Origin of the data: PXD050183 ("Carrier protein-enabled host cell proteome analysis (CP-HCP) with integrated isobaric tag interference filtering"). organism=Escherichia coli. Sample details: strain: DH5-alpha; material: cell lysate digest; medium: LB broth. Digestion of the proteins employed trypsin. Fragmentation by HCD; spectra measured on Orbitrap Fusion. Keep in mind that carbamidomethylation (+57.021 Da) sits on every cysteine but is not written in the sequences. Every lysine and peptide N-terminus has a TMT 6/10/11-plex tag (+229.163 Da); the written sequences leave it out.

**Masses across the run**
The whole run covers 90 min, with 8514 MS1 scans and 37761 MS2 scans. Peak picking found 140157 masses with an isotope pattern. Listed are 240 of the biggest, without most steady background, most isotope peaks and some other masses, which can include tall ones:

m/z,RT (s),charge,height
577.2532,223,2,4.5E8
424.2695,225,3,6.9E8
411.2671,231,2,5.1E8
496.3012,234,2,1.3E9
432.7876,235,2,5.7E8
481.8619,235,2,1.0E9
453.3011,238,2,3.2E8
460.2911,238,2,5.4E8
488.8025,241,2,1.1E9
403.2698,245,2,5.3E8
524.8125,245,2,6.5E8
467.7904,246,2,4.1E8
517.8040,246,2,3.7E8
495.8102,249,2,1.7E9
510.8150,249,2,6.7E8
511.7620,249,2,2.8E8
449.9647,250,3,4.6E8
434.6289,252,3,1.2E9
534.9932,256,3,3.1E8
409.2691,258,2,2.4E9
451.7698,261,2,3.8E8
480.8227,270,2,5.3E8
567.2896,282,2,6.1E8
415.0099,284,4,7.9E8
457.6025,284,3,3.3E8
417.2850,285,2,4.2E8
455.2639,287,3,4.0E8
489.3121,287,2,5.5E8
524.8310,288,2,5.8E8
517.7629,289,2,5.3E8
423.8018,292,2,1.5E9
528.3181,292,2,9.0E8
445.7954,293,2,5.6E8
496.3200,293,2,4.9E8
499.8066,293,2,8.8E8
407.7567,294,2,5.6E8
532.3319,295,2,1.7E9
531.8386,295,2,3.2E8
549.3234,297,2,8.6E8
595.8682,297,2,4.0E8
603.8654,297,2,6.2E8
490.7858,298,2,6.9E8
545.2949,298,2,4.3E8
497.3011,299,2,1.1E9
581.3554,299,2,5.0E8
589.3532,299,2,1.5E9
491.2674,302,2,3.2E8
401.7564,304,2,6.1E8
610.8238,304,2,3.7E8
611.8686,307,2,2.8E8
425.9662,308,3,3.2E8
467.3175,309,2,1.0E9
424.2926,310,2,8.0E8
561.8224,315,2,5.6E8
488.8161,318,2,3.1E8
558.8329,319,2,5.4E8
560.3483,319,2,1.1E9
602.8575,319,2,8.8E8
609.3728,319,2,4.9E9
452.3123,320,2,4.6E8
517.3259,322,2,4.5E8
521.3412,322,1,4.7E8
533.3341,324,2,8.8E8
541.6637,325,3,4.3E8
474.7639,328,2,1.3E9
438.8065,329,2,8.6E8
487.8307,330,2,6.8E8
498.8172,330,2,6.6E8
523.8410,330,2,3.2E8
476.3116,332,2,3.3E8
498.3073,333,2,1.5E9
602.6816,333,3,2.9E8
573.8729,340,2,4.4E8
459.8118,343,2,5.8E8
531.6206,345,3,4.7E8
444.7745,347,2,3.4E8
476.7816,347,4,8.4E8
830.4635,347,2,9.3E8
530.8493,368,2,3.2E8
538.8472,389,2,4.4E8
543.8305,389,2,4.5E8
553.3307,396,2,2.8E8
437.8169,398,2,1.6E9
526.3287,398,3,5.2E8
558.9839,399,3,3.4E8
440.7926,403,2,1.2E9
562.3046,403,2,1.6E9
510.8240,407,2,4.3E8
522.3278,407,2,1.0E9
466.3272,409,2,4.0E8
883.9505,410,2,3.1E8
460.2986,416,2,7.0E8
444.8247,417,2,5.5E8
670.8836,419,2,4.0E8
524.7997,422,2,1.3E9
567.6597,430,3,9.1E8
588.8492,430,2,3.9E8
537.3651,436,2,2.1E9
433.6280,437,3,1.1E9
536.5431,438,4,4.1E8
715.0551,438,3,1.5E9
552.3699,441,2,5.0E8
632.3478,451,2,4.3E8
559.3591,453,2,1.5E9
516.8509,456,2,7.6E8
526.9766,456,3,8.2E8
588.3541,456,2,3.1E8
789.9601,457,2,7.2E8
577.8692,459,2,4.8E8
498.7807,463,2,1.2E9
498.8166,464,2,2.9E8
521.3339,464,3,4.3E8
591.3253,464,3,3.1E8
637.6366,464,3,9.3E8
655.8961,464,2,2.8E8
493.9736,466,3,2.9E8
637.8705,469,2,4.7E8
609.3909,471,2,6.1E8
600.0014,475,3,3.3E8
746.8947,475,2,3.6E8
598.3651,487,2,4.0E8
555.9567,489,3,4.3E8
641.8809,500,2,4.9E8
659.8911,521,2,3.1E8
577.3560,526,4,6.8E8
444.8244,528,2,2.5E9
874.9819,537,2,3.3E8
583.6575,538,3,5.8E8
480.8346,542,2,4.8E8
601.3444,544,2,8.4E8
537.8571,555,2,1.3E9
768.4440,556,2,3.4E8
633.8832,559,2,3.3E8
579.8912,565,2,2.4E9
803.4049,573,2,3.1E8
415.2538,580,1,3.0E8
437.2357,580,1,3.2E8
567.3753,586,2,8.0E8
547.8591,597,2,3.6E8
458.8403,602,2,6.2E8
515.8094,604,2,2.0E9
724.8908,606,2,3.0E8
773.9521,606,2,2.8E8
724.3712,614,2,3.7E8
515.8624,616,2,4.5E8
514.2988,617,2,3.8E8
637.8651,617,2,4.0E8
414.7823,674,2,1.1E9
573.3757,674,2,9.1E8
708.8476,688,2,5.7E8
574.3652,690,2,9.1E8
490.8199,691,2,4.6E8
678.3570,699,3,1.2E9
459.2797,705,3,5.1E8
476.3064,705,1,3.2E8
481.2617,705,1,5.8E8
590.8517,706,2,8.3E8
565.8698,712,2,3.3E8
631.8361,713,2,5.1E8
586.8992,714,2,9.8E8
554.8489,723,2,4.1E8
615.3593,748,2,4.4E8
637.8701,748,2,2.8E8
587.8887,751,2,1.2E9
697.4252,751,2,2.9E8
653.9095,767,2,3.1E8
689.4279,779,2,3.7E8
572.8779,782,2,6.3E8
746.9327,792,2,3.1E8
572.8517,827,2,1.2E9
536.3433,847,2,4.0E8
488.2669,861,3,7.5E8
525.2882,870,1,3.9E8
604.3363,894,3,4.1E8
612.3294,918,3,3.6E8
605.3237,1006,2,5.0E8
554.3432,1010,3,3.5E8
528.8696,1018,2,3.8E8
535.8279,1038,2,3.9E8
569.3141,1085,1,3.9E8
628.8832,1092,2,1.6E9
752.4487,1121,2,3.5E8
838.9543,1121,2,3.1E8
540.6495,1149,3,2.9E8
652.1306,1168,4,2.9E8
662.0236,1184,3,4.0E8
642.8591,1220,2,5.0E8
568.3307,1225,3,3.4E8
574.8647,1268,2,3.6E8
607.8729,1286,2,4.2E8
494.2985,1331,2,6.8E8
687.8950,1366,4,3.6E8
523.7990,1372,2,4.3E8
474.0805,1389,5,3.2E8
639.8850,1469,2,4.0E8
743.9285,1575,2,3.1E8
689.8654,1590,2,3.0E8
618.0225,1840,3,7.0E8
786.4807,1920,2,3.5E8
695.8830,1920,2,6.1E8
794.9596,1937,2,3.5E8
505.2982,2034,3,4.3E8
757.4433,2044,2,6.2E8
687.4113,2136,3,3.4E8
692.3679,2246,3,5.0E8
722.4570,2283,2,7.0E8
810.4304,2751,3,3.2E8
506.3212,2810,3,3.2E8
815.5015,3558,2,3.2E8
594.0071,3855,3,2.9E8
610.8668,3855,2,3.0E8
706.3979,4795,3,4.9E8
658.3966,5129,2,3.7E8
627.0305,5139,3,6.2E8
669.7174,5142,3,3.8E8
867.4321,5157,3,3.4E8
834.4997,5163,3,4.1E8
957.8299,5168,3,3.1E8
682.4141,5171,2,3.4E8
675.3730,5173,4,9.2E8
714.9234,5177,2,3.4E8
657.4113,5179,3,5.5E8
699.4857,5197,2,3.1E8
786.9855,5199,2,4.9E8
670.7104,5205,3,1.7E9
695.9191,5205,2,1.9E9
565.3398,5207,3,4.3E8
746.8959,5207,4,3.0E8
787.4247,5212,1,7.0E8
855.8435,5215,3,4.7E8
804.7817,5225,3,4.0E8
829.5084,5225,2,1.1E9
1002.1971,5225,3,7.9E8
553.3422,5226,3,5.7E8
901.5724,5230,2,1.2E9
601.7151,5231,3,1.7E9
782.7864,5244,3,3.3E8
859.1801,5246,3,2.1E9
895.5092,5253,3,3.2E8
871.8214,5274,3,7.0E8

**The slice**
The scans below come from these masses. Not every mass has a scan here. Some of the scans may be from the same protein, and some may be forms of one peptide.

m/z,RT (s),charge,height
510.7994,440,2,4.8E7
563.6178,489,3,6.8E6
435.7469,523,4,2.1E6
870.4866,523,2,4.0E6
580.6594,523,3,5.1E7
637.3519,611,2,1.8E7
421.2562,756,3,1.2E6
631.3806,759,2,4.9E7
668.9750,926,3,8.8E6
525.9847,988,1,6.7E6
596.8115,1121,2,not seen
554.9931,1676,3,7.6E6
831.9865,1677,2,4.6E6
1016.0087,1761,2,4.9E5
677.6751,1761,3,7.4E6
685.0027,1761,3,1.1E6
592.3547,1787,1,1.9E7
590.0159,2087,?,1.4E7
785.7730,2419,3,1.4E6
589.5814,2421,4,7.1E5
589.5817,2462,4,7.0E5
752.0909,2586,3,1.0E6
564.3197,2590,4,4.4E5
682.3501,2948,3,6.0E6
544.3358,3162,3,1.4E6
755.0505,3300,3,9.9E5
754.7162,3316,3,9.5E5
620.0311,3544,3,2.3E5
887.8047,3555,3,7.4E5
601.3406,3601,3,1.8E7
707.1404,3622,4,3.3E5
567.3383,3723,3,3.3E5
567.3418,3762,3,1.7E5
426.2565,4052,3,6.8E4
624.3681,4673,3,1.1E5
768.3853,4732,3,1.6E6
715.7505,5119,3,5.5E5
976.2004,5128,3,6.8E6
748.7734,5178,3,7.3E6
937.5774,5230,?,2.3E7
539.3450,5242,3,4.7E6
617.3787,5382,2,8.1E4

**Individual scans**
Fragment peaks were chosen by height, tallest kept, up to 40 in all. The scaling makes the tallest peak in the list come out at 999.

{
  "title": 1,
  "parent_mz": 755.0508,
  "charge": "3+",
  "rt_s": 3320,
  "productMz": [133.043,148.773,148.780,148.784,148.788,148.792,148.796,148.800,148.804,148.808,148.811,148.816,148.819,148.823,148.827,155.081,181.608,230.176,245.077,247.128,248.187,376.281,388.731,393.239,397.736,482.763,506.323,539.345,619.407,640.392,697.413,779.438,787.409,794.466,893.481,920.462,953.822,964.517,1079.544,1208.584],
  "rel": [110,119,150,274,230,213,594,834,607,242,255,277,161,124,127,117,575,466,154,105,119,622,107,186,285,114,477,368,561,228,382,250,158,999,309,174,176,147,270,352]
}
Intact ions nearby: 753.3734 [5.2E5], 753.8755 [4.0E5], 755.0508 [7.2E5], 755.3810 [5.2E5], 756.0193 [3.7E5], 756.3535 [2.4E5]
Likeliest peptide: YLLCNADEMEPGTYK with an M+1 precursor
Estimated confidence: secure, 99%
Peak labels: 133.043 (immonium C(cam)), 155.081 (PG internal), 245.077 (DE internal), 376.281 (y1), 388.731 (y5-H2O(2+)), 393.239 (b1), 397.736 (y5(2+)), 506.323 (b2), 539.345 (y2), 619.407 (b3), 640.392 (y3), 697.413 (y4), 779.438 (b4), 794.466 (y5), 893.481 (b5), 964.517 (b6), 1079.544 (b7), 1208.584 (b8)

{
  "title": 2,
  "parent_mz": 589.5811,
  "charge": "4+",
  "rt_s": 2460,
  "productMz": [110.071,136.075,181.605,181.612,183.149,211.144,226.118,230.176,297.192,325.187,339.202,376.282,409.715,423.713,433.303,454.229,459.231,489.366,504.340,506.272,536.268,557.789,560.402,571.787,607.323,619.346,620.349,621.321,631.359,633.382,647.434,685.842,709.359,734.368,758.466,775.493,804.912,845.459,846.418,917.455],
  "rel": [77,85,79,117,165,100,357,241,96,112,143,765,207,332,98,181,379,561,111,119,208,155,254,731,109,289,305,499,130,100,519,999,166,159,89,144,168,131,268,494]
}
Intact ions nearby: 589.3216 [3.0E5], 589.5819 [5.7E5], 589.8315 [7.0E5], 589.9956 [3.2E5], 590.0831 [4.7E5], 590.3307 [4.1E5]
Likeliest peptide: TFCAHAPGAVEPLQSAIK
Estimated confidence: secure, 99%
Peak labels: 110.071 (immonium H), 183.149 (PL-CO internal), 211.144 (PL internal), 226.118 (APG internal), 325.187 (PGAV internal), 339.202 (PLQ internal), 376.282 (y1), 423.713 (b5(2+)), 454.229 (PGAVE internal), 459.231 (b6(2+)), 489.366 (y2), 536.268 (b8(2+)), 560.402 (y3), 571.787 (b9(2+)), 621.321 (b10(2+)), 647.434 (y4), 685.842 (b11(2+)), 709.359 (b4), 734.368 (b12(2+)), 758.466 (y5-NH3), 775.493 (y5), 846.418 (b5), 917.455 (b6)

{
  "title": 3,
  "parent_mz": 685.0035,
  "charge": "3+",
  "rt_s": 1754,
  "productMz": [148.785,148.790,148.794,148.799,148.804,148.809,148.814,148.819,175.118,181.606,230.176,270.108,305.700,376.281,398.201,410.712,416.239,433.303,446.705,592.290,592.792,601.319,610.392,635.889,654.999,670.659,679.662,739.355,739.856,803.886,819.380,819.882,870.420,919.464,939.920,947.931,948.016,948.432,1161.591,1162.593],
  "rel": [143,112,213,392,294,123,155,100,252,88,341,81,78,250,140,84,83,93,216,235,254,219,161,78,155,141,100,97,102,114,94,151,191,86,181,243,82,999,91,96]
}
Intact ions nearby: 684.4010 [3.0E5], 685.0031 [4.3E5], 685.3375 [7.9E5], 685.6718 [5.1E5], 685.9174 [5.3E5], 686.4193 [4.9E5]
Likeliest peptide: GEGQPGDIETLEQLCR, carrying a sodium ion in place of a proton (+21.982 Da) at an undetermined site
Estimated confidence: uncertain, 40%
Other possibilities: another sequence or form [uncertain, 60%]
Peak labels: 175.118 (y1), 416.239 (b2), 592.290 (y9(2+)), 592.792 (y9(2+) iso1), 601.319 (b4), 819.380 (y14(2+)), 819.882 (y14(2+) iso1), 870.420 (b7), 919.464 (y7)

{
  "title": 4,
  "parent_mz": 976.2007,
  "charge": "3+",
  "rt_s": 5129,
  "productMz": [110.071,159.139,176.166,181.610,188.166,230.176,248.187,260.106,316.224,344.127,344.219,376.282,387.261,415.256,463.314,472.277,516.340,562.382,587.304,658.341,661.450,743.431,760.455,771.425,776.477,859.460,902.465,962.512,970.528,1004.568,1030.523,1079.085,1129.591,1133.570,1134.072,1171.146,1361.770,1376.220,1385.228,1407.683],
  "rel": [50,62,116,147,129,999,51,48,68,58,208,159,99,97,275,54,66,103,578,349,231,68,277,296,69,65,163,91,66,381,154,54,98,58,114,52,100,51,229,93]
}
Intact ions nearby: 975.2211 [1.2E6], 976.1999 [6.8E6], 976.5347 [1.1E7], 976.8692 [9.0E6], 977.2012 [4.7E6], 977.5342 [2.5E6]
Likeliest peptide: NAGDAIMQVYDGTKPMDVVSK
Estimated confidence: secure, 99%
Peak labels: 260.106 (MQ internal), 316.224 (a1), 344.127 (PMD internal), 344.219 (b1), 376.282 (y1), 387.261 (a2), 415.256 (b2), 463.314 (y2), 472.277 (b3), 516.340 (GTK internal), 562.382 (y3), 587.304 (b4), 658.341 (b5), 661.450 (y4), 743.431 (a6), 760.455 (y10(2+)), 771.425 (b6), 776.477 (y5), 902.465 (b7), 970.528 (p-NH3(3+)), 1004.568 (y7), 1030.523 (b8), 1129.591 (b9), 1133.570 (b17(2+)), 1134.072 (b17(2+) iso1), 1407.683 (b11)

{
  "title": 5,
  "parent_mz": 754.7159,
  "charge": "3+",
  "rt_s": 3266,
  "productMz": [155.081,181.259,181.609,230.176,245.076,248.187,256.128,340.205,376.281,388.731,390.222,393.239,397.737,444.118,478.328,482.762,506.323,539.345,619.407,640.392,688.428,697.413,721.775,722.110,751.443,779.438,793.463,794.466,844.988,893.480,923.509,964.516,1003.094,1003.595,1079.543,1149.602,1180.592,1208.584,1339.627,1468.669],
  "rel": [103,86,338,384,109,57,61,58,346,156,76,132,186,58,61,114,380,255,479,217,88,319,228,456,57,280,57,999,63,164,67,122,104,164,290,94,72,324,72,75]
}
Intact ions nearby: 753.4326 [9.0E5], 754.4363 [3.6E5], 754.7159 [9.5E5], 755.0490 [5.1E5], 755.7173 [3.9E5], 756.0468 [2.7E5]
Likeliest peptide: YLLCNADEMEPGTYK
Estimated confidence: secure, 99%
Peak labels: 155.081 (PG internal), 245.076 (DE internal), 256.128 (PGT internal), 340.205 (y4-H2O(2+)), 376.281 (y1), 388.731 (y5-H2O(2+)), 393.239 (b1), 397.737 (y5(2+)), 478.328 (a2), 506.323 (b2), 539.345 (y2), 619.407 (b3), 640.392 (y3), 697.413 (y4), 751.443 (a4), 779.438 (b4), 794.466 (y5), 893.480 (b5), 923.509 (y6), 964.516 (b6), 1079.543 (b7), 1180.592 (a8), 1208.584 (b8), 1339.627 (b9), 1468.669 (b10)

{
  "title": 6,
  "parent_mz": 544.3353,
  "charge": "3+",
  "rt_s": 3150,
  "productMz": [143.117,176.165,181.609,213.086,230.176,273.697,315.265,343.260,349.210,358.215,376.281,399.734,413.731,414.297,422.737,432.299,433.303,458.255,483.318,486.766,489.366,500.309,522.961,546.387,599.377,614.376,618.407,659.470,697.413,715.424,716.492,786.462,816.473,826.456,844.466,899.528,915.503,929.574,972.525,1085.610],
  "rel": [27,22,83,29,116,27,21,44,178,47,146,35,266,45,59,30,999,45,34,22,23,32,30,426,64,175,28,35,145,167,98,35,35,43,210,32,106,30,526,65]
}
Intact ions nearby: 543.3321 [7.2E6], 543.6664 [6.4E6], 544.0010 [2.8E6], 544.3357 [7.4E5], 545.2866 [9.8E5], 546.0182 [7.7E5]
Likeliest peptide: IAEATEAGLLGK
Estimated confidence: secure, 99%
Peak labels: 273.697 (y3(2+)), 315.265 (a1), 343.260 (b1), 376.281 (y1), 414.297 (b2), 433.303 (y2), 500.309 (y8-H2O(2+)), 546.387 (y3), 614.376 (b4), 659.470 (y4), 697.413 (b5-H2O), 715.424 (b5), 716.492 (y5), 816.473 (a6), 826.456 (b6-H2O), 844.466 (b6), 915.503 (b7), 972.525 (b8), 1085.610 (b9)

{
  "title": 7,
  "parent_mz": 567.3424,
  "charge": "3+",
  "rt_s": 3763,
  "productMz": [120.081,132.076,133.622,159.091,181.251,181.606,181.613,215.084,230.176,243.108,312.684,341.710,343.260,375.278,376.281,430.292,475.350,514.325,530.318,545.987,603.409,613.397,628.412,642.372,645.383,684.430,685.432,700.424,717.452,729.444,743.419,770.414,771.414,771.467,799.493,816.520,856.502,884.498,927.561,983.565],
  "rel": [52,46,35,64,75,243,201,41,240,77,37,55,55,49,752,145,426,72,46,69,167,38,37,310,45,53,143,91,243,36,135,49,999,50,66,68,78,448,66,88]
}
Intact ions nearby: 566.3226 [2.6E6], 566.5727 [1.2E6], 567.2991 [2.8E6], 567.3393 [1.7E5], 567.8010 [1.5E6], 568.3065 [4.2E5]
Likeliest peptide: LSPDEIVNQVK
Estimated confidence: secure, 99%
Peak labels: 343.260 (b1), 376.281 (y1), 430.292 (b2), 475.350 (y2), 603.409 (y3), 642.372 (b4), 700.424 (y4-NH3), 717.452 (y4), 743.419 (a5), 771.414 (b5), 799.493 (y5-NH3), 816.520 (y5), 856.502 (a6), 884.498 (b6), 983.565 (b7)

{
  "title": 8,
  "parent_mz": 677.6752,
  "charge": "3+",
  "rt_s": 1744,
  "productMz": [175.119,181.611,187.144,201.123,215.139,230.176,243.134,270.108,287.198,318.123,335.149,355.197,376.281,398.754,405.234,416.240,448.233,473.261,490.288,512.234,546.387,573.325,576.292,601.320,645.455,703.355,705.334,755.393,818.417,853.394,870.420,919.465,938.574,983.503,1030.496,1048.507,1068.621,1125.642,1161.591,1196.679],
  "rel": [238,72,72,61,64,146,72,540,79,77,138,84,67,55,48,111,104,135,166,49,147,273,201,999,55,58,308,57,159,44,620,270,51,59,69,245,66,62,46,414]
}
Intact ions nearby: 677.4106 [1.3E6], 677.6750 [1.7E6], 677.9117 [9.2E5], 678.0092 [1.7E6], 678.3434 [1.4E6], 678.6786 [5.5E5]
Likeliest peptide: GEGQPGDIETLEQLCR
Estimated confidence: secure, 99%
Peak labels: 175.119 (y1), 187.144 (TL-CO internal), 215.139 (TL internal), 243.134 (IE internal), 270.108 (PGD internal), 318.123 (y2-NH3), 335.149 (y2), 448.233 (y3), 512.234 (PGDIE internal), 576.292 (y4), 601.320 (b4), 705.334 (y5), 755.393 (b6), 818.417 (y6), 853.394 (b7-NH3), 870.420 (b7), 919.465 (y7), 983.503 (b8), 1030.496 (y8-H2O), 1048.507 (y8), 1161.591 (y9)

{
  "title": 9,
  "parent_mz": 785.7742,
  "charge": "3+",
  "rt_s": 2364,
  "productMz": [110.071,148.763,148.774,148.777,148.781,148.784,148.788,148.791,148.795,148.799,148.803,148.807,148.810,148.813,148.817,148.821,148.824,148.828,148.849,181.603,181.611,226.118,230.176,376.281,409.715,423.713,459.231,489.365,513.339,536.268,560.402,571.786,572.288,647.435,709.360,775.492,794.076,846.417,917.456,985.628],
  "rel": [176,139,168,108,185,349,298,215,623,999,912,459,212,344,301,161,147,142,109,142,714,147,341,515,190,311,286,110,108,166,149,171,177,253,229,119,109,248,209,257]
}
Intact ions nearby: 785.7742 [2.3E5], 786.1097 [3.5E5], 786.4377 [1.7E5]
Same neutral mass as scan 2, in a different charge state, but 2 min earlier. Recurring here: that scan's b6(2+), b8(2+), b9(2+), y1, y2, y3, y4 and y5.
Likeliest peptide: TFCAHAPGAVEPLQSAIK
Estimated confidence: secure, 99%
Peak labels: 110.071 (immonium H), 226.118 (APG internal), 376.281 (y1), 423.713 (b5(2+)), 459.231 (b6(2+)), 489.365 (y2), 536.268 (b8(2+)), 560.402 (y3), 571.786 (b9(2+)), 572.288 (b9(2+) iso1), 647.435 (y4), 709.360 (b4), 775.492 (y5), 846.417 (b5), 917.456 (b6), 985.628 (y7)

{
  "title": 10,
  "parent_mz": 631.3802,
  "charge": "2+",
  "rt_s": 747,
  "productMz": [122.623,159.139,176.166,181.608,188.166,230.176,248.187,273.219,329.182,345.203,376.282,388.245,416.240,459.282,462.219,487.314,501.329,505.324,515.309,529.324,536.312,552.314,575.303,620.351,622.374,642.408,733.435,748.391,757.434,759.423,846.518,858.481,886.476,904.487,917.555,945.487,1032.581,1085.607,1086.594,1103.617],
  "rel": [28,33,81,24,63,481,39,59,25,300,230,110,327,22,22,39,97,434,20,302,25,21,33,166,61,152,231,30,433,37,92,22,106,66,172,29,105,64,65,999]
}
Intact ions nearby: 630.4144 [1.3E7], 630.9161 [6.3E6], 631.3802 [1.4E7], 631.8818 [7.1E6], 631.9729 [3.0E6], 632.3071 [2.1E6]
Likeliest peptide: DAILDEK
Estimated confidence: secure, 99%
Peak labels: 345.203 (b1), 376.282 (y1), 388.245 (a2), 416.240 (b2), 459.282 (y6(2+)), 487.314 (y2-H2O), 501.329 (a3), 505.324 (y2), 529.324 (b3), 620.351 (y3), 622.374 (p-H2O(2+)), 642.408 (b4), 733.435 (y4), 757.434 (b5), 846.518 (y5), 858.481 (a6), 886.476 (b6), 917.555 (y6)

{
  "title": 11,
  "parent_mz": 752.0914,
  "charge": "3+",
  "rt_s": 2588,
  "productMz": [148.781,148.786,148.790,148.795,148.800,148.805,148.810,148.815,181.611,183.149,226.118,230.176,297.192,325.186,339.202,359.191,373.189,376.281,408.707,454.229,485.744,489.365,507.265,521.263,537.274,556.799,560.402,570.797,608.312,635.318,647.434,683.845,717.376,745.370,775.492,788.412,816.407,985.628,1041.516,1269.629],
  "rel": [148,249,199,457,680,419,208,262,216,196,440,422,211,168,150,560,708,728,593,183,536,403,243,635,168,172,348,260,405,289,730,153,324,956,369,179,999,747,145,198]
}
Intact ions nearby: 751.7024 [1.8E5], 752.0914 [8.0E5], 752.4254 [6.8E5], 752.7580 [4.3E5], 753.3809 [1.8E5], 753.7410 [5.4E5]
Relative to scan 2, this peptide measures about 101.04 Da lighter. The peaks in common include scan 2's y1, y2, y3, y4 and y5. Shifted by that mass, divided by the ion's charge: that scan's b4 to 608.312 (b3 here), b5 to 745.370 (b4 here), b5(2+) to 373.189 (b4(2+) here), b6 to 816.407 (b5 here), b6(2+) to 408.707 (b5(2+) here).
Likeliest peptide: FCAHAPGAVEPLQSAIK
Estimated confidence: secure, 99%
Peak labels: 226.118 (APG internal), 325.186 (PGAV internal), 339.202 (PLQ internal), 373.189 (b4(2+)), 376.281 (y1), 408.707 (b5(2+)), 454.229 (PGAVE internal), 485.744 (b7(2+)), 489.365 (y2), 521.263 (b8(2+)), 537.274 (b2), 560.402 (y3), 570.797 (b9(2+)), 608.312 (b3), 635.318 (b10(2+)), 647.434 (y4), 683.845 (b11(2+)), 717.376 (a4), 745.370 (b4), 775.492 (y5), 788.412 (a5), 816.407 (b5), 985.628 (y7), 1041.516 (b8), 1269.629 (b10)

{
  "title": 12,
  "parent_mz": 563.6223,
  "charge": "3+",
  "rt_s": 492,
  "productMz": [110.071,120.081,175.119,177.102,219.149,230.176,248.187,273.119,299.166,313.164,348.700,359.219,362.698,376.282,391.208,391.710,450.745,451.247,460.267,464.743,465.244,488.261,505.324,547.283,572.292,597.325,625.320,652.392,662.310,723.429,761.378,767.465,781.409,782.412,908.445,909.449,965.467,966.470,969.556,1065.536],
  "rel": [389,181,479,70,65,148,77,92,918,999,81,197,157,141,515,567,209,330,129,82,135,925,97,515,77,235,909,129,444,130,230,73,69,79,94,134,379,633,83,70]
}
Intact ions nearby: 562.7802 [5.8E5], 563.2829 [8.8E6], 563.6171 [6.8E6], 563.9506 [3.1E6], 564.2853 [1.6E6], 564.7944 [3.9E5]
Likeliest peptide: EEHVGFVDSAVDR
Estimated confidence: secure, 99%
Peak labels: 110.071 (immonium H), 120.081 (immonium F), 175.119 (y1), 273.119 (y2-NH3), 313.164 (b3(2+)), 359.219 (b1), 362.698 (b4(2+)), 391.208 (b5(2+)), 460.267 (a2), 464.743 (b6(2+)), 488.261 (b2), 547.283 (y5), 597.325 (a3), 625.320 (b3), 662.310 (y6), 761.378 (y7), 781.409 (b5), 908.445 (y8), 965.467 (y9)

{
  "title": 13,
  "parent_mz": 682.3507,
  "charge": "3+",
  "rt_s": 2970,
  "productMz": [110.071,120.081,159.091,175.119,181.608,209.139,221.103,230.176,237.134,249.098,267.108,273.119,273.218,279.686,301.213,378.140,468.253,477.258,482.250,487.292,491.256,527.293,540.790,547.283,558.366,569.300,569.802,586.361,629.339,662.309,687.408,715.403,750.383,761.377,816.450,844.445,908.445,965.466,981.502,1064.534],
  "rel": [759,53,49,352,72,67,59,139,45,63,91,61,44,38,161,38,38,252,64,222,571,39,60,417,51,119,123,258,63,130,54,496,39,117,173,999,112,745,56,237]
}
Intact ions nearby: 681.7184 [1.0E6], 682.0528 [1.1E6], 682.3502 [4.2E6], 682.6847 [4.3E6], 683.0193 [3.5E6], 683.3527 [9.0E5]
Relative to scan 12, this peptide measures about 356.19 Da heavier. Shared peaks include that scan's y1, y5, y6, y7, y8 and y9. Moved by the same mass, divided by the ion's charge: scan 12's b1 to 715.403 (b4 here), b2 to 844.445 (b5 here), b3 to 981.502 (b6 here), b3(2+) to 491.256 (b6(2+) here), b4(2+) to 540.790 (b7(2+) here).
Likeliest peptide: AWVEEHVGFVDSAVDR
Estimated confidence: secure, 99%
Peak labels: 110.071 (immonium H), 120.081 (immonium F), 159.091 (immonium W), 175.119 (y1), 209.139 (HV-CO internal), 237.134 (HV internal), 249.098 (EH-H2O internal), 267.108 (EH internal), 273.119 (y2-NH3), 301.213 (b1), 482.250 (b6-H2O(2+)), 487.292 (b2), 491.256 (b6(2+)), 540.790 (b7(2+)), 547.283 (y5), 558.366 (a3), 569.300 (b8(2+)), 569.802 (b8(2+) iso1), 586.361 (b3), 662.309 (y6), 687.408 (a4), 715.403 (b4), 761.377 (y7), 816.450 (a5), 844.445 (b5), 908.445 (y8), 965.466 (y9), 981.502 (b6), 1064.534 (y10)

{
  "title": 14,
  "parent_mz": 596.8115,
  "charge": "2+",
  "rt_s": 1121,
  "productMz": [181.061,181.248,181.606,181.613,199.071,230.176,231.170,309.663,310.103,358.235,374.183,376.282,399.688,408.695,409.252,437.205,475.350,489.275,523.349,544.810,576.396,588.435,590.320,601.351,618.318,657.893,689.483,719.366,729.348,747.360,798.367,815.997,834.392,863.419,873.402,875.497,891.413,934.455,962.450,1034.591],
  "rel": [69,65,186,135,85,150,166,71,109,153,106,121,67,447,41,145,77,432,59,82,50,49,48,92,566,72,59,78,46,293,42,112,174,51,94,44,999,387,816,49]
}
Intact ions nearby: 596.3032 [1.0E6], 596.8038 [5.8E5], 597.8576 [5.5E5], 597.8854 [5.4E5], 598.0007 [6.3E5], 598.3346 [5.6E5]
Likeliest peptide: GAMEESGAVL
Estimated confidence: secure, 99%
Peak labels: 231.170 (y2), 358.235 (b2), 489.275 (b3), 590.320 (a4), 618.318 (b4), 719.366 (a5), 729.348 (b5-H2O), 747.360 (b5), 834.392 (b6), 863.419 (a7), 873.402 (b7-H2O), 891.413 (b7), 934.455 (a8), 962.450 (b8)

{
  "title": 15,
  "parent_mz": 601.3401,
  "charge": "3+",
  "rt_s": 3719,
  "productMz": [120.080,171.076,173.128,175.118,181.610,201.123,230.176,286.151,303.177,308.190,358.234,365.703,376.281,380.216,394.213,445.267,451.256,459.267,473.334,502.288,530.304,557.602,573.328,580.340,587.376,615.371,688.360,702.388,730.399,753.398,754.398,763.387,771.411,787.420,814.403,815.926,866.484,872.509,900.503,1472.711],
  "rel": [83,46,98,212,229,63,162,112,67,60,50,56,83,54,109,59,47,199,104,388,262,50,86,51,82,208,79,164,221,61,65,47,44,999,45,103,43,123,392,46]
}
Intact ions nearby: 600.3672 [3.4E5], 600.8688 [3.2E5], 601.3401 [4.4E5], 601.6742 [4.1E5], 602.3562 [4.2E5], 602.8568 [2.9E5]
Likeliest peptide: GASGIDGLLSTAAGVQR
Estimated confidence: secure, 99%
Peak labels: 173.128 (LS-CO internal), 175.118 (y1), 201.123 (LS internal), 286.151 (y2-NH3), 303.177 (y2), 358.234 (b2), 445.267 (b3), 459.267 (y4), 502.288 (b4), 530.304 (y5), 587.376 (a5), 615.371 (b5), 702.388 (y7), 730.399 (b6), 771.411 (y8-H2O), 787.420 (b7), 872.509 (a8), 900.503 (b8)

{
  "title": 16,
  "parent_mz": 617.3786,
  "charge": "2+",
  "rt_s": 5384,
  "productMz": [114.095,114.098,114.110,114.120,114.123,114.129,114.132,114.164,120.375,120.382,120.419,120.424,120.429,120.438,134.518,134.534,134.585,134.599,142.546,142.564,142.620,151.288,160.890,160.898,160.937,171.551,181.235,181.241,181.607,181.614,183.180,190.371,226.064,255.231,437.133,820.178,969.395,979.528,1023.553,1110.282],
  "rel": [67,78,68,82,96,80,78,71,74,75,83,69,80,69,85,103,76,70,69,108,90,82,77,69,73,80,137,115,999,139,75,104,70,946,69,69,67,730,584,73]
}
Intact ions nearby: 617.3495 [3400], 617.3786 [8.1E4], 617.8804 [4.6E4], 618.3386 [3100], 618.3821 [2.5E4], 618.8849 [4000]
Likeliest peptide: no peptide assigned

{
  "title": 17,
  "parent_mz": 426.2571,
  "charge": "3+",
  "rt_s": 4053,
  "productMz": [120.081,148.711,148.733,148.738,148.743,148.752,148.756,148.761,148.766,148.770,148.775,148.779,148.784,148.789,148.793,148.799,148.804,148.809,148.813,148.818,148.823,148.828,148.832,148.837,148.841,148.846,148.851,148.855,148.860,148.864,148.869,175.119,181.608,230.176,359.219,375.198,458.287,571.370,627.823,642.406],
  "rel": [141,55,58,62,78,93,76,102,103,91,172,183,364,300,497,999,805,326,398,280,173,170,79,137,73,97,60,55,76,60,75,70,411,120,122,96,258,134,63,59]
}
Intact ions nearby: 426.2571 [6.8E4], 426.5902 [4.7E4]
Likeliest peptide: EVIAFLAER
Estimated confidence: uncertain, 55%
Other possibilities: another sequence or form [uncertain, 45%]
Peak labels: 120.081 (immonium F), 175.119 (y1), 359.219 (b1), 375.198 (y3), 458.287 (b2), 571.370 (b3), 642.406 (b4)

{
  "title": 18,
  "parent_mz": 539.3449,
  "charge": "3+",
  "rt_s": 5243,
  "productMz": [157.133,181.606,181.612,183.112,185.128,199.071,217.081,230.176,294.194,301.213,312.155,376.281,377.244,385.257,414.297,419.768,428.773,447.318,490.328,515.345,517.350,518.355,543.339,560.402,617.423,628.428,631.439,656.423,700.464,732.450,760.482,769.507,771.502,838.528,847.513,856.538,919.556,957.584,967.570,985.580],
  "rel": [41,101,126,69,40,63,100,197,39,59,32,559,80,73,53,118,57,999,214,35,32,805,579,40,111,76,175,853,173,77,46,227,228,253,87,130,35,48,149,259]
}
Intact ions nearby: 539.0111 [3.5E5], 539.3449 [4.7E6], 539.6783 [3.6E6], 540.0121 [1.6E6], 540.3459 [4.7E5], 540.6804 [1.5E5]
Likeliest peptide: ALEIISELAAK
Estimated confidence: secure, 99%
Peak labels: 157.133 (LA-CO internal), 185.128 (LA internal), 301.213 (b1), 376.281 (y1), 414.297 (b2), 447.318 (y2), 515.345 (a3), 518.355 (y3), 543.339 (b3), 628.428 (a4), 631.439 (y4), 656.423 (b4), 760.482 (y5), 769.507 (b5), 838.528 (b6-H2O), 847.513 (y6), 856.538 (b6), 957.584 (a7), 967.570 (b7-H2O), 985.580 (b7)

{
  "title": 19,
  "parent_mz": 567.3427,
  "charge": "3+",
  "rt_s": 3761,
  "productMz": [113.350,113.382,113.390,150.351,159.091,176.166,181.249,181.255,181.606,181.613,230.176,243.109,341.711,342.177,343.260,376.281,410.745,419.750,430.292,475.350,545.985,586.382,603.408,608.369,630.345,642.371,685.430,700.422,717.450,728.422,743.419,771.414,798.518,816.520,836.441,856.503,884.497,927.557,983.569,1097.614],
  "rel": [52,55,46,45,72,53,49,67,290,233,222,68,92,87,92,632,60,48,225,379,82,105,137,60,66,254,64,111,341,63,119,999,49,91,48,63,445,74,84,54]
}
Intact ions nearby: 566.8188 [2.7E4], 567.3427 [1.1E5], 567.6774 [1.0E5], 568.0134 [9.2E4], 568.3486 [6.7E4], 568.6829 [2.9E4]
Same precursor as scan 7 and at about the same time. Shared peaks include that scan's b5, b6, b7, y1, y2, y3, y4 and y5.
Likeliest peptide: LSPDEIVNQVK
Estimated confidence: secure, 99%
Peak labels: 243.109 (NQ internal), 343.260 (b1), 376.281 (y1), 430.292 (b2), 475.350 (y2), 586.382 (y3-NH3), 603.408 (y3), 642.371 (b4), 700.422 (y4-NH3), 717.450 (y4), 743.419 (a5), 771.414 (b5), 816.520 (y5), 856.503 (a6), 884.497 (b6), 983.569 (b7), 1097.614 (b8)

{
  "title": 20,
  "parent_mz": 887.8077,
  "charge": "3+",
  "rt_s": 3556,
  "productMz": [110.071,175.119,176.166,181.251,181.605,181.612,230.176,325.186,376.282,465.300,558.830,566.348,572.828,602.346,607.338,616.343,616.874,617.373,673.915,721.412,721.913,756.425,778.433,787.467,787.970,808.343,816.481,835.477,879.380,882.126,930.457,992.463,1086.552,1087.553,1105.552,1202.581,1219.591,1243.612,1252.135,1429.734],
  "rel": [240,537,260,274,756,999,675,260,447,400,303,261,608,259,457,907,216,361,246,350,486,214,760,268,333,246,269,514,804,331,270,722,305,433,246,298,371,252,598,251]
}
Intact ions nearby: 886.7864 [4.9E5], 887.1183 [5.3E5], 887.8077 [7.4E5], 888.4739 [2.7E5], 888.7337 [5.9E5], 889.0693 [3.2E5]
Likeliest peptide: KEQGNESPLNIIACENMVR with an M+1 precursor
Estimated confidence: probable, 90%
Peak labels: 175.119 (y1), 325.186 (PLN internal), 572.828 (b6(2+)), 607.338 (b7-H2O(2+)), 616.343 (b7(2+)), 721.412 (b9(2+)), 721.913 (b9(2+) iso1), 778.433 (b10(2+)), 808.343 (y6), 879.380 (y7), 992.463 (y8), 1087.553 (y9-H2O), 1105.552 (y9), 1202.581 (y10-NH3), 1219.591 (y10), 1429.734 (y12)

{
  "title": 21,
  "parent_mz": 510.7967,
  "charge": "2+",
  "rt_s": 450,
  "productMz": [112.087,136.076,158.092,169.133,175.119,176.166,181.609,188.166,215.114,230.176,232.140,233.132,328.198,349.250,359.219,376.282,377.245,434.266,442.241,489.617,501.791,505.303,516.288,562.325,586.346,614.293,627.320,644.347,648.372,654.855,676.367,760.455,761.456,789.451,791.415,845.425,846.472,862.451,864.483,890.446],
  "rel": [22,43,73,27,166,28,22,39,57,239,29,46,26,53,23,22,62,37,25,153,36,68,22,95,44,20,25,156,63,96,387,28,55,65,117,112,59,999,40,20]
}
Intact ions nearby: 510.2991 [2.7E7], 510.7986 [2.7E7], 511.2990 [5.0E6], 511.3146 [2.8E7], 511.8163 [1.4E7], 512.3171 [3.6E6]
Likeliest peptide: FGAGNIGR
Estimated confidence: secure, 99%
Peak labels: 112.087 (immonium R-NH3), 158.092 (y1-NH3), 175.119 (y1), 215.114 (y2-NH3), 232.140 (y2), 328.198 (y3-NH3), 349.250 (a1), 377.245 (b1), 434.266 (b2), 442.241 (y4-NH3), 501.791 (p-H2O(2+)), 505.303 (b3), 516.288 (y5), 562.325 (b4), 627.320 (y7-NH3), 644.347 (y7), 648.372 (a5), 676.367 (b5), 761.456 (a6), 789.451 (b6), 846.472 (b7)

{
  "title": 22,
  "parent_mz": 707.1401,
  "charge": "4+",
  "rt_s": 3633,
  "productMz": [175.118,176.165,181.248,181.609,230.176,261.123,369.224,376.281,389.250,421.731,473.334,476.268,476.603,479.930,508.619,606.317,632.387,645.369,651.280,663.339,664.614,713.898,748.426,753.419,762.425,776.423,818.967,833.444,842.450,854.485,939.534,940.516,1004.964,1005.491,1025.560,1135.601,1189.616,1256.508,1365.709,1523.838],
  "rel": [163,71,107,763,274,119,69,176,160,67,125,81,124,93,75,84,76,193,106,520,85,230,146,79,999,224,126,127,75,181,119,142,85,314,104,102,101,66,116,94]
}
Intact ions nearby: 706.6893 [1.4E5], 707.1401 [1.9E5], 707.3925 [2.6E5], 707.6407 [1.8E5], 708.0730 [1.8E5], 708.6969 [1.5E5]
Likeliest peptide: MGSTGIGN[+0.9840]GIAIPHGKLEEDTLR
Estimated confidence: secure, 98%
Peak labels: 175.118 (y1), 389.250 (y3), 476.268 (y10(3+)), 476.603 (y10(3+) iso1), 508.619 (y11(3+)), 606.317 (b4), 645.369 (y9(2+)), 663.339 (b5), 713.898 (y10(2+)), 748.426 (a6), 753.419 (y11-H2O(2+)), 762.425 (y11(2+)), 776.423 (b6), 818.967 (y12(2+)), 833.444 (b7), 854.485 (y13(2+)), 939.534 (y15(2+)), 1005.491 (b9), 1025.560 (y17(2+)), 1189.616 (b11), 1523.838 (y11)

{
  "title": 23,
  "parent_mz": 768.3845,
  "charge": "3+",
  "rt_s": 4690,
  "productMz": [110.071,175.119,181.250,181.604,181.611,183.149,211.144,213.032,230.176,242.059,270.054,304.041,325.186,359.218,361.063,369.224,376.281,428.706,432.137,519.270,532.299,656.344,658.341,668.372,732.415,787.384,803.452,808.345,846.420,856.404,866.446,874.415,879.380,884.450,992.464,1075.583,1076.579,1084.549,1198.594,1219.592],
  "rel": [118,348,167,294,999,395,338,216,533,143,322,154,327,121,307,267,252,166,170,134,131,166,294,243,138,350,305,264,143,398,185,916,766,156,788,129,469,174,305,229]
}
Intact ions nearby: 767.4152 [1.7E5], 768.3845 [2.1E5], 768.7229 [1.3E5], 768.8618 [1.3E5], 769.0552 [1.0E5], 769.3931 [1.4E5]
Likeliest peptide: EQGNESPLNIIACENMVR
Estimated confidence: secure, 99%
Peak labels: 175.119 (y1), 183.149 (PL-CO internal), 211.144 (PL internal), 325.186 (PLN internal), 359.218 (b1), 519.270 (y4), 658.341 (b4), 787.384 (b5), 808.345 (y6), 846.420 (a6), 856.404 (b6-H2O), 874.415 (b6), 879.380 (y7), 992.464 (y8), 1084.549 (b8), 1198.594 (b9), 1219.592 (y10)

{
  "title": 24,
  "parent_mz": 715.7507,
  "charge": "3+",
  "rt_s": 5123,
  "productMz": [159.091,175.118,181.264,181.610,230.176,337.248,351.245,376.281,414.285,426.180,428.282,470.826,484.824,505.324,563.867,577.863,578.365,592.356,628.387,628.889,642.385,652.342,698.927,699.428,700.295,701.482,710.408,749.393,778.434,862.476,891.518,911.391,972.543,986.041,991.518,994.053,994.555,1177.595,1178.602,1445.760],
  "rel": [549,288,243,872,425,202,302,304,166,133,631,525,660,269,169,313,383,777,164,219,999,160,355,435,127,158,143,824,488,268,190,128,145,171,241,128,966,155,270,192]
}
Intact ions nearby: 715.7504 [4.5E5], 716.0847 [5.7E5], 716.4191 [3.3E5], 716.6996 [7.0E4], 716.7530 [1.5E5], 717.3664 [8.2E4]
Likeliest peptide: KNPGLWELPFGTTAR
Estimated confidence: secure, 99%
Peak labels: 159.091 (immonium W), 175.118 (y1), 351.245 (b2(2+)), 428.282 (b4(2+)), 484.824 (b5(2+)), 577.863 (b6(2+)), 578.365 (b6(2+) iso1), 642.385 (b7(2+)), 652.342 (y6), 698.927 (b8(2+)), 699.428 (b8(2+) iso1), 701.482 (b2), 749.393 (y7), 862.476 (y8), 891.518 (b12-NH3(2+)), 986.041 (b14(2+)), 991.518 (y9), 1177.595 (y10)

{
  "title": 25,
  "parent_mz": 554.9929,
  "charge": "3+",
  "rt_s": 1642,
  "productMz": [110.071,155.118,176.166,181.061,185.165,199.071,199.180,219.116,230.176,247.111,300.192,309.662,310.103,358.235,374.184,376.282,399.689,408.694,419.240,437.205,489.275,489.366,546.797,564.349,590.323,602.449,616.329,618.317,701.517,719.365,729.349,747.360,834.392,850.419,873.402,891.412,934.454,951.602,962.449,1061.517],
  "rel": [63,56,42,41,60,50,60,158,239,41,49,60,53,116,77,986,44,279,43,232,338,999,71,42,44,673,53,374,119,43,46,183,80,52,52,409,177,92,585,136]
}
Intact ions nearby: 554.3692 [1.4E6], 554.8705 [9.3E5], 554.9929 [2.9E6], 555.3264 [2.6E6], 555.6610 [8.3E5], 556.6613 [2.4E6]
Against scan 14, the neutral mass is about 470.35 Da heavier. The peaks in common include scan 14's b2, b3, b4, b5, b6, b7 and b8. Moved by the same mass: scan 14's y2 to 701.517 (y4 here).
Likeliest peptide: GAMEESGAVLIK
Estimated confidence: secure, 99%
Peak labels: 358.235 (b2), 376.282 (y1), 489.275 (b3), 489.366 (y2), 590.323 (a4), 602.449 (y3), 618.317 (b4), 701.517 (y4), 719.365 (a5), 729.349 (b5-H2O), 747.360 (b5), 834.392 (b6), 873.402 (b7-H2O), 891.412 (b7), 934.454 (a8), 962.449 (b8), 1061.517 (b9)

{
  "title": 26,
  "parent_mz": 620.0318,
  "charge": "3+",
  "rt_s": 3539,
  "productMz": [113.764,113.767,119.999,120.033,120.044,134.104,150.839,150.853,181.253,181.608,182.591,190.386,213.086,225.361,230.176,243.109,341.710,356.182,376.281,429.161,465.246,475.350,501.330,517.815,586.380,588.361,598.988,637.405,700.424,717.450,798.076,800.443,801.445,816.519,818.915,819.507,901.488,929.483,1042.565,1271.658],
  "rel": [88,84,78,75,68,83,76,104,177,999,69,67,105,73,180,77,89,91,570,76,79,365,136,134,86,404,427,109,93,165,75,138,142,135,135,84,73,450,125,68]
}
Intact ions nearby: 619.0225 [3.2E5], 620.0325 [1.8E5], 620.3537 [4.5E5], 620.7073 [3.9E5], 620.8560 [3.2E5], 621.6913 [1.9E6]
Against scan 19, this peptide measures about 158.07 Da heavier. Recurring here: scan 19's y1, y2, y4 and y5. Moved by the same mass: that scan's b1 to 501.330 (b3 here), b2 to 588.361 (b4 here), b4 to 800.443 (b6 here), b5 to 929.483 (b7 here), b6 to 1042.565 (b8 here).
Likeliest peptide: TGLSPDEIVNQVK
Estimated confidence: secure, 99%
Peak labels: 243.109 (NQ internal), 376.281 (y1), 475.350 (y2), 501.330 (b3), 586.380 (y3-NH3), 588.361 (b4), 700.424 (y4-NH3), 717.450 (y4), 800.443 (b6), 801.445 (b6 iso1), 816.519 (y5), 901.488 (a7), 929.483 (b7), 1042.565 (b8)

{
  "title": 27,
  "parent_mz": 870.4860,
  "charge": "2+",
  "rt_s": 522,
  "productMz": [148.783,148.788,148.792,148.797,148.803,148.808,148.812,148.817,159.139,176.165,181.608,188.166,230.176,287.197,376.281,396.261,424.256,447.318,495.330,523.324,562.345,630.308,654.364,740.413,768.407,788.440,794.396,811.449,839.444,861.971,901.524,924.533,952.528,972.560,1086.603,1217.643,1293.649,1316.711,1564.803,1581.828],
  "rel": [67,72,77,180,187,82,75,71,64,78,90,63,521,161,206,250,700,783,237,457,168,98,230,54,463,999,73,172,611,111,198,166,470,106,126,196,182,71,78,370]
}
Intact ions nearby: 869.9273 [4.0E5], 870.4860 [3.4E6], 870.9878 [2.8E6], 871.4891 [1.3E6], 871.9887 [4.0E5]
Likeliest peptide: GHVMNALPEDAK
Estimated confidence: secure, 99%
Peak labels: 287.197 (b1), 376.281 (y1), 396.261 (a2), 424.256 (b2), 447.318 (y2), 495.330 (a3), 523.324 (b3), 562.345 (y3), 654.364 (b4), 740.413 (a5), 768.407 (b5), 788.440 (y5), 811.449 (a6), 839.444 (b6), 861.971 (p-NH3(2+)), 901.524 (y6), 924.533 (a7), 952.528 (b7), 972.560 (y7), 1086.603 (y8), 1217.643 (y9), 1293.649 (b10), 1316.711 (y10)

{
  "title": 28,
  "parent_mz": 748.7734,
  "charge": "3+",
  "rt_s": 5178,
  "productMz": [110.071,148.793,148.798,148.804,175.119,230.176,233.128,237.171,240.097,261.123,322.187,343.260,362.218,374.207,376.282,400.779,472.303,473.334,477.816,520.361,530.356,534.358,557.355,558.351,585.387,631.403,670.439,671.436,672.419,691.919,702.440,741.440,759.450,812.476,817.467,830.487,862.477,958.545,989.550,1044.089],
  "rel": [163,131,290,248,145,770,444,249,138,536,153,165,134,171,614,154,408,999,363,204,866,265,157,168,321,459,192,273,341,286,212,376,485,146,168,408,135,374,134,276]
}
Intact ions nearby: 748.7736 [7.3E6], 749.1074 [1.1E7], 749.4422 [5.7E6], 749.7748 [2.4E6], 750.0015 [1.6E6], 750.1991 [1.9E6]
Against scan 24, this peptide measures about 99.07 Da heavier. Shared peaks include scan 24's y1 and y8. Shifted by that mass, divided by the ion's charge: that scan's b2(2+) to 400.779 (b3(2+) here), b4(2+) to 477.816 (b5(2+) here), b5(2+) to 534.358 (b6(2+) here), b7(2+) to 691.919 (b8(2+) here).
Likeliest peptide: VKNPGLWELPFGTTAR
Estimated confidence: probable, 90%
Peak labels: 175.119 (y1), 400.779 (b3(2+)), 477.816 (b5(2+)), 534.358 (b6(2+)), 691.919 (b8(2+)), 862.477 (y8), 958.545 (y15(2+))

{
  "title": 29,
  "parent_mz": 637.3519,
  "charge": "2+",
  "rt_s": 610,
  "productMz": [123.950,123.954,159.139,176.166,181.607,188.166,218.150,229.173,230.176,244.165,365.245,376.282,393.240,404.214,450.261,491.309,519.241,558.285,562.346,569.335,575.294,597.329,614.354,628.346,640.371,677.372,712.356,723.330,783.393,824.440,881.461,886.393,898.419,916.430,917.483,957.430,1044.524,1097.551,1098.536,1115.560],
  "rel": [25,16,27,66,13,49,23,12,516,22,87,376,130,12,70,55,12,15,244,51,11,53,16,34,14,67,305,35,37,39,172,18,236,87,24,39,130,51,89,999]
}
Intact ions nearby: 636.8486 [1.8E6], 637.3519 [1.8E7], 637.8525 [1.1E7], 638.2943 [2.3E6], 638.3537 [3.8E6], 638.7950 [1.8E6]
Likeliest peptide: YGFDADK
Estimated confidence: secure, 99%
Peak labels: 365.245 (a1), 376.282 (y1), 393.240 (b1), 404.214 (y5-NH3(2+)), 450.261 (b2), 491.309 (y2), 562.346 (y3), 569.335 (a3), 597.329 (b3), 628.346 (p-H2O(2+)), 677.372 (y4), 712.356 (b4), 783.393 (b5), 824.440 (y5), 881.461 (y6), 898.419 (b6)

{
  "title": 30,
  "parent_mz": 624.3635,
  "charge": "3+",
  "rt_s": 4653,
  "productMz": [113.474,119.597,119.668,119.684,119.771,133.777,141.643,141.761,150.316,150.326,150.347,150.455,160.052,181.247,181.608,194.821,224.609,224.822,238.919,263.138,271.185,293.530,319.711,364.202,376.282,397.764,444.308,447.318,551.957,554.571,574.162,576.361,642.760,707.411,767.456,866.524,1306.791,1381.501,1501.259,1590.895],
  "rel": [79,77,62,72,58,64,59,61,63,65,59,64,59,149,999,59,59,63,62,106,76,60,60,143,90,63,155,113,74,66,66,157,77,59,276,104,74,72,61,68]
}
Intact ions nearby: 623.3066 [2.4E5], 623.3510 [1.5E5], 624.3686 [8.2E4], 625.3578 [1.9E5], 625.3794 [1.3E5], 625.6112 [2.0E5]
Likeliest peptide: TLPPEVMANIEAK
Estimated confidence: secure, 99%
Peak labels: 376.282 (y1), 444.308 (b2), 447.318 (y2), 576.361 (y3), 767.456 (b5), 866.524 (b6)

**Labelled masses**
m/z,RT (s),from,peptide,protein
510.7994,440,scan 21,FGAGNIGR,mtlD
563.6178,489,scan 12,EEHVGFVDSAVDR,mtlD
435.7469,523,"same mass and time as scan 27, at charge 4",GHVMNALPEDAK,mtlD
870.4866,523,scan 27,GHVMNALPEDAK,mtlD
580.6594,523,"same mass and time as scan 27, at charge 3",GHVMNALPEDAK,mtlD
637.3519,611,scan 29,YGFDADK,mtlD
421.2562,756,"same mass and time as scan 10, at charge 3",DAILDEK,mtlD
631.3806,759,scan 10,DAILDEK,mtlD
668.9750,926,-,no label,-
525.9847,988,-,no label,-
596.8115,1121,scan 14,GAMEESGAVL,mtlD
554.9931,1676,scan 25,GAMEESGAVLIK,mtlD
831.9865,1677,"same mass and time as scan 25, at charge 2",GAMEESGAVLIK,mtlD
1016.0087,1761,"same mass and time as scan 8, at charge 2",GEGQPGDIETLEQLCR,nuoF
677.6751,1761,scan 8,GEGQPGDIETLEQLCR,nuoF
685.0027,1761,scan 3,"GEGQPGDIETLEQLCR, carrying a sodium ion in place of a proton (+21.982 Da) at an undetermined site (only a guess)","nuoF, if the peptide is right"
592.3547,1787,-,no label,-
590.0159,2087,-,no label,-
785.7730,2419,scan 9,TFCAHAPGAVEPLQSAIK,nuoF
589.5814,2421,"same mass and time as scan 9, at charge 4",TFCAHAPGAVEPLQSAIK,nuoF
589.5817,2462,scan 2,TFCAHAPGAVEPLQSAIK,nuoF
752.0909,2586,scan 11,FCAHAPGAVEPLQSAIK,nuoF
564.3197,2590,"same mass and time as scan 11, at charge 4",FCAHAPGAVEPLQSAIK,nuoF
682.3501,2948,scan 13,AWVEEHVGFVDSAVDR,mtlD
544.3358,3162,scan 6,IAEATEAGLLGK,nuoF
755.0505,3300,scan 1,YLLCNADEMEPGTYK with an M+1 precursor,nuoF
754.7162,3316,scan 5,YLLCNADEMEPGTYK,nuoF
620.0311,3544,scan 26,TGLSPDEIVNQVK,nuoF
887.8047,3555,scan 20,KEQGNESPLNIIACENMVR with an M+1 precursor,mtlD
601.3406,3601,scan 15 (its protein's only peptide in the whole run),GASGIDGLLSTAAGVQR,menD (rests on one peptide)
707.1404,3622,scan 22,MGSTGIGN[+0.9840]GIAIPHGKLEEDTLR,ptsN
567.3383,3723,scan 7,LSPDEIVNQVK,nuoF
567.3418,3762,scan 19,LSPDEIVNQVK,nuoF
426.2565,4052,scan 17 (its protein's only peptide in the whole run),EVIAFLAER (uncertain),"proQ, if the peptide is right (rests on one peptide)"
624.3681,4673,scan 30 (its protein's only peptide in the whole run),TLPPEVMANIEAK,oppB (rests on one peptide)
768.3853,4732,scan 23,EQGNESPLNIIACENMVR,mtlD
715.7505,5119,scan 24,KNPGLWELPFGTTAR,nuoF
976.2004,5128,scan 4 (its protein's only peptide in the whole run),NAGDAIMQVYDGTKPMDVVSK,cysQ (rests on one peptide)
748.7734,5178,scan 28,VKNPGLWELPFGTTAR,nuoF
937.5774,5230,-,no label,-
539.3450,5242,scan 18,ALEIISELAAK,ptsN
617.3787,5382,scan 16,no label,-

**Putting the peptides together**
- Scans 1, 2, 5, 6, 7, 8, 9, 11, 19, 24, 26 and 28: 9 peptides of NADH-quinone oxidoreductase subunit F (nuoF, P31979). These scans cover residues 43-55, 86-100, 147-158, 256-271, 374-389 and 396-413 of its 445 residues. Scan 3 may belong here too.
- Scans 10, 12, 13, 14, 20, 21, 23, 25, 27 and 29: 10 peptides of Mannitol-1-phosphate 5-dehydrogenase (mtlD, Q8XDG9). These scans cover residues 6-13, 107-125, 132-159, 237-243, 250-261 and 263-269 of its 382 residues.
- Scans 18 and 22: 2 peptides of Nitrogen regulatory protein (ptsN, P69829). These scans cover residues 31-41 and 60-82 of its 163 residues.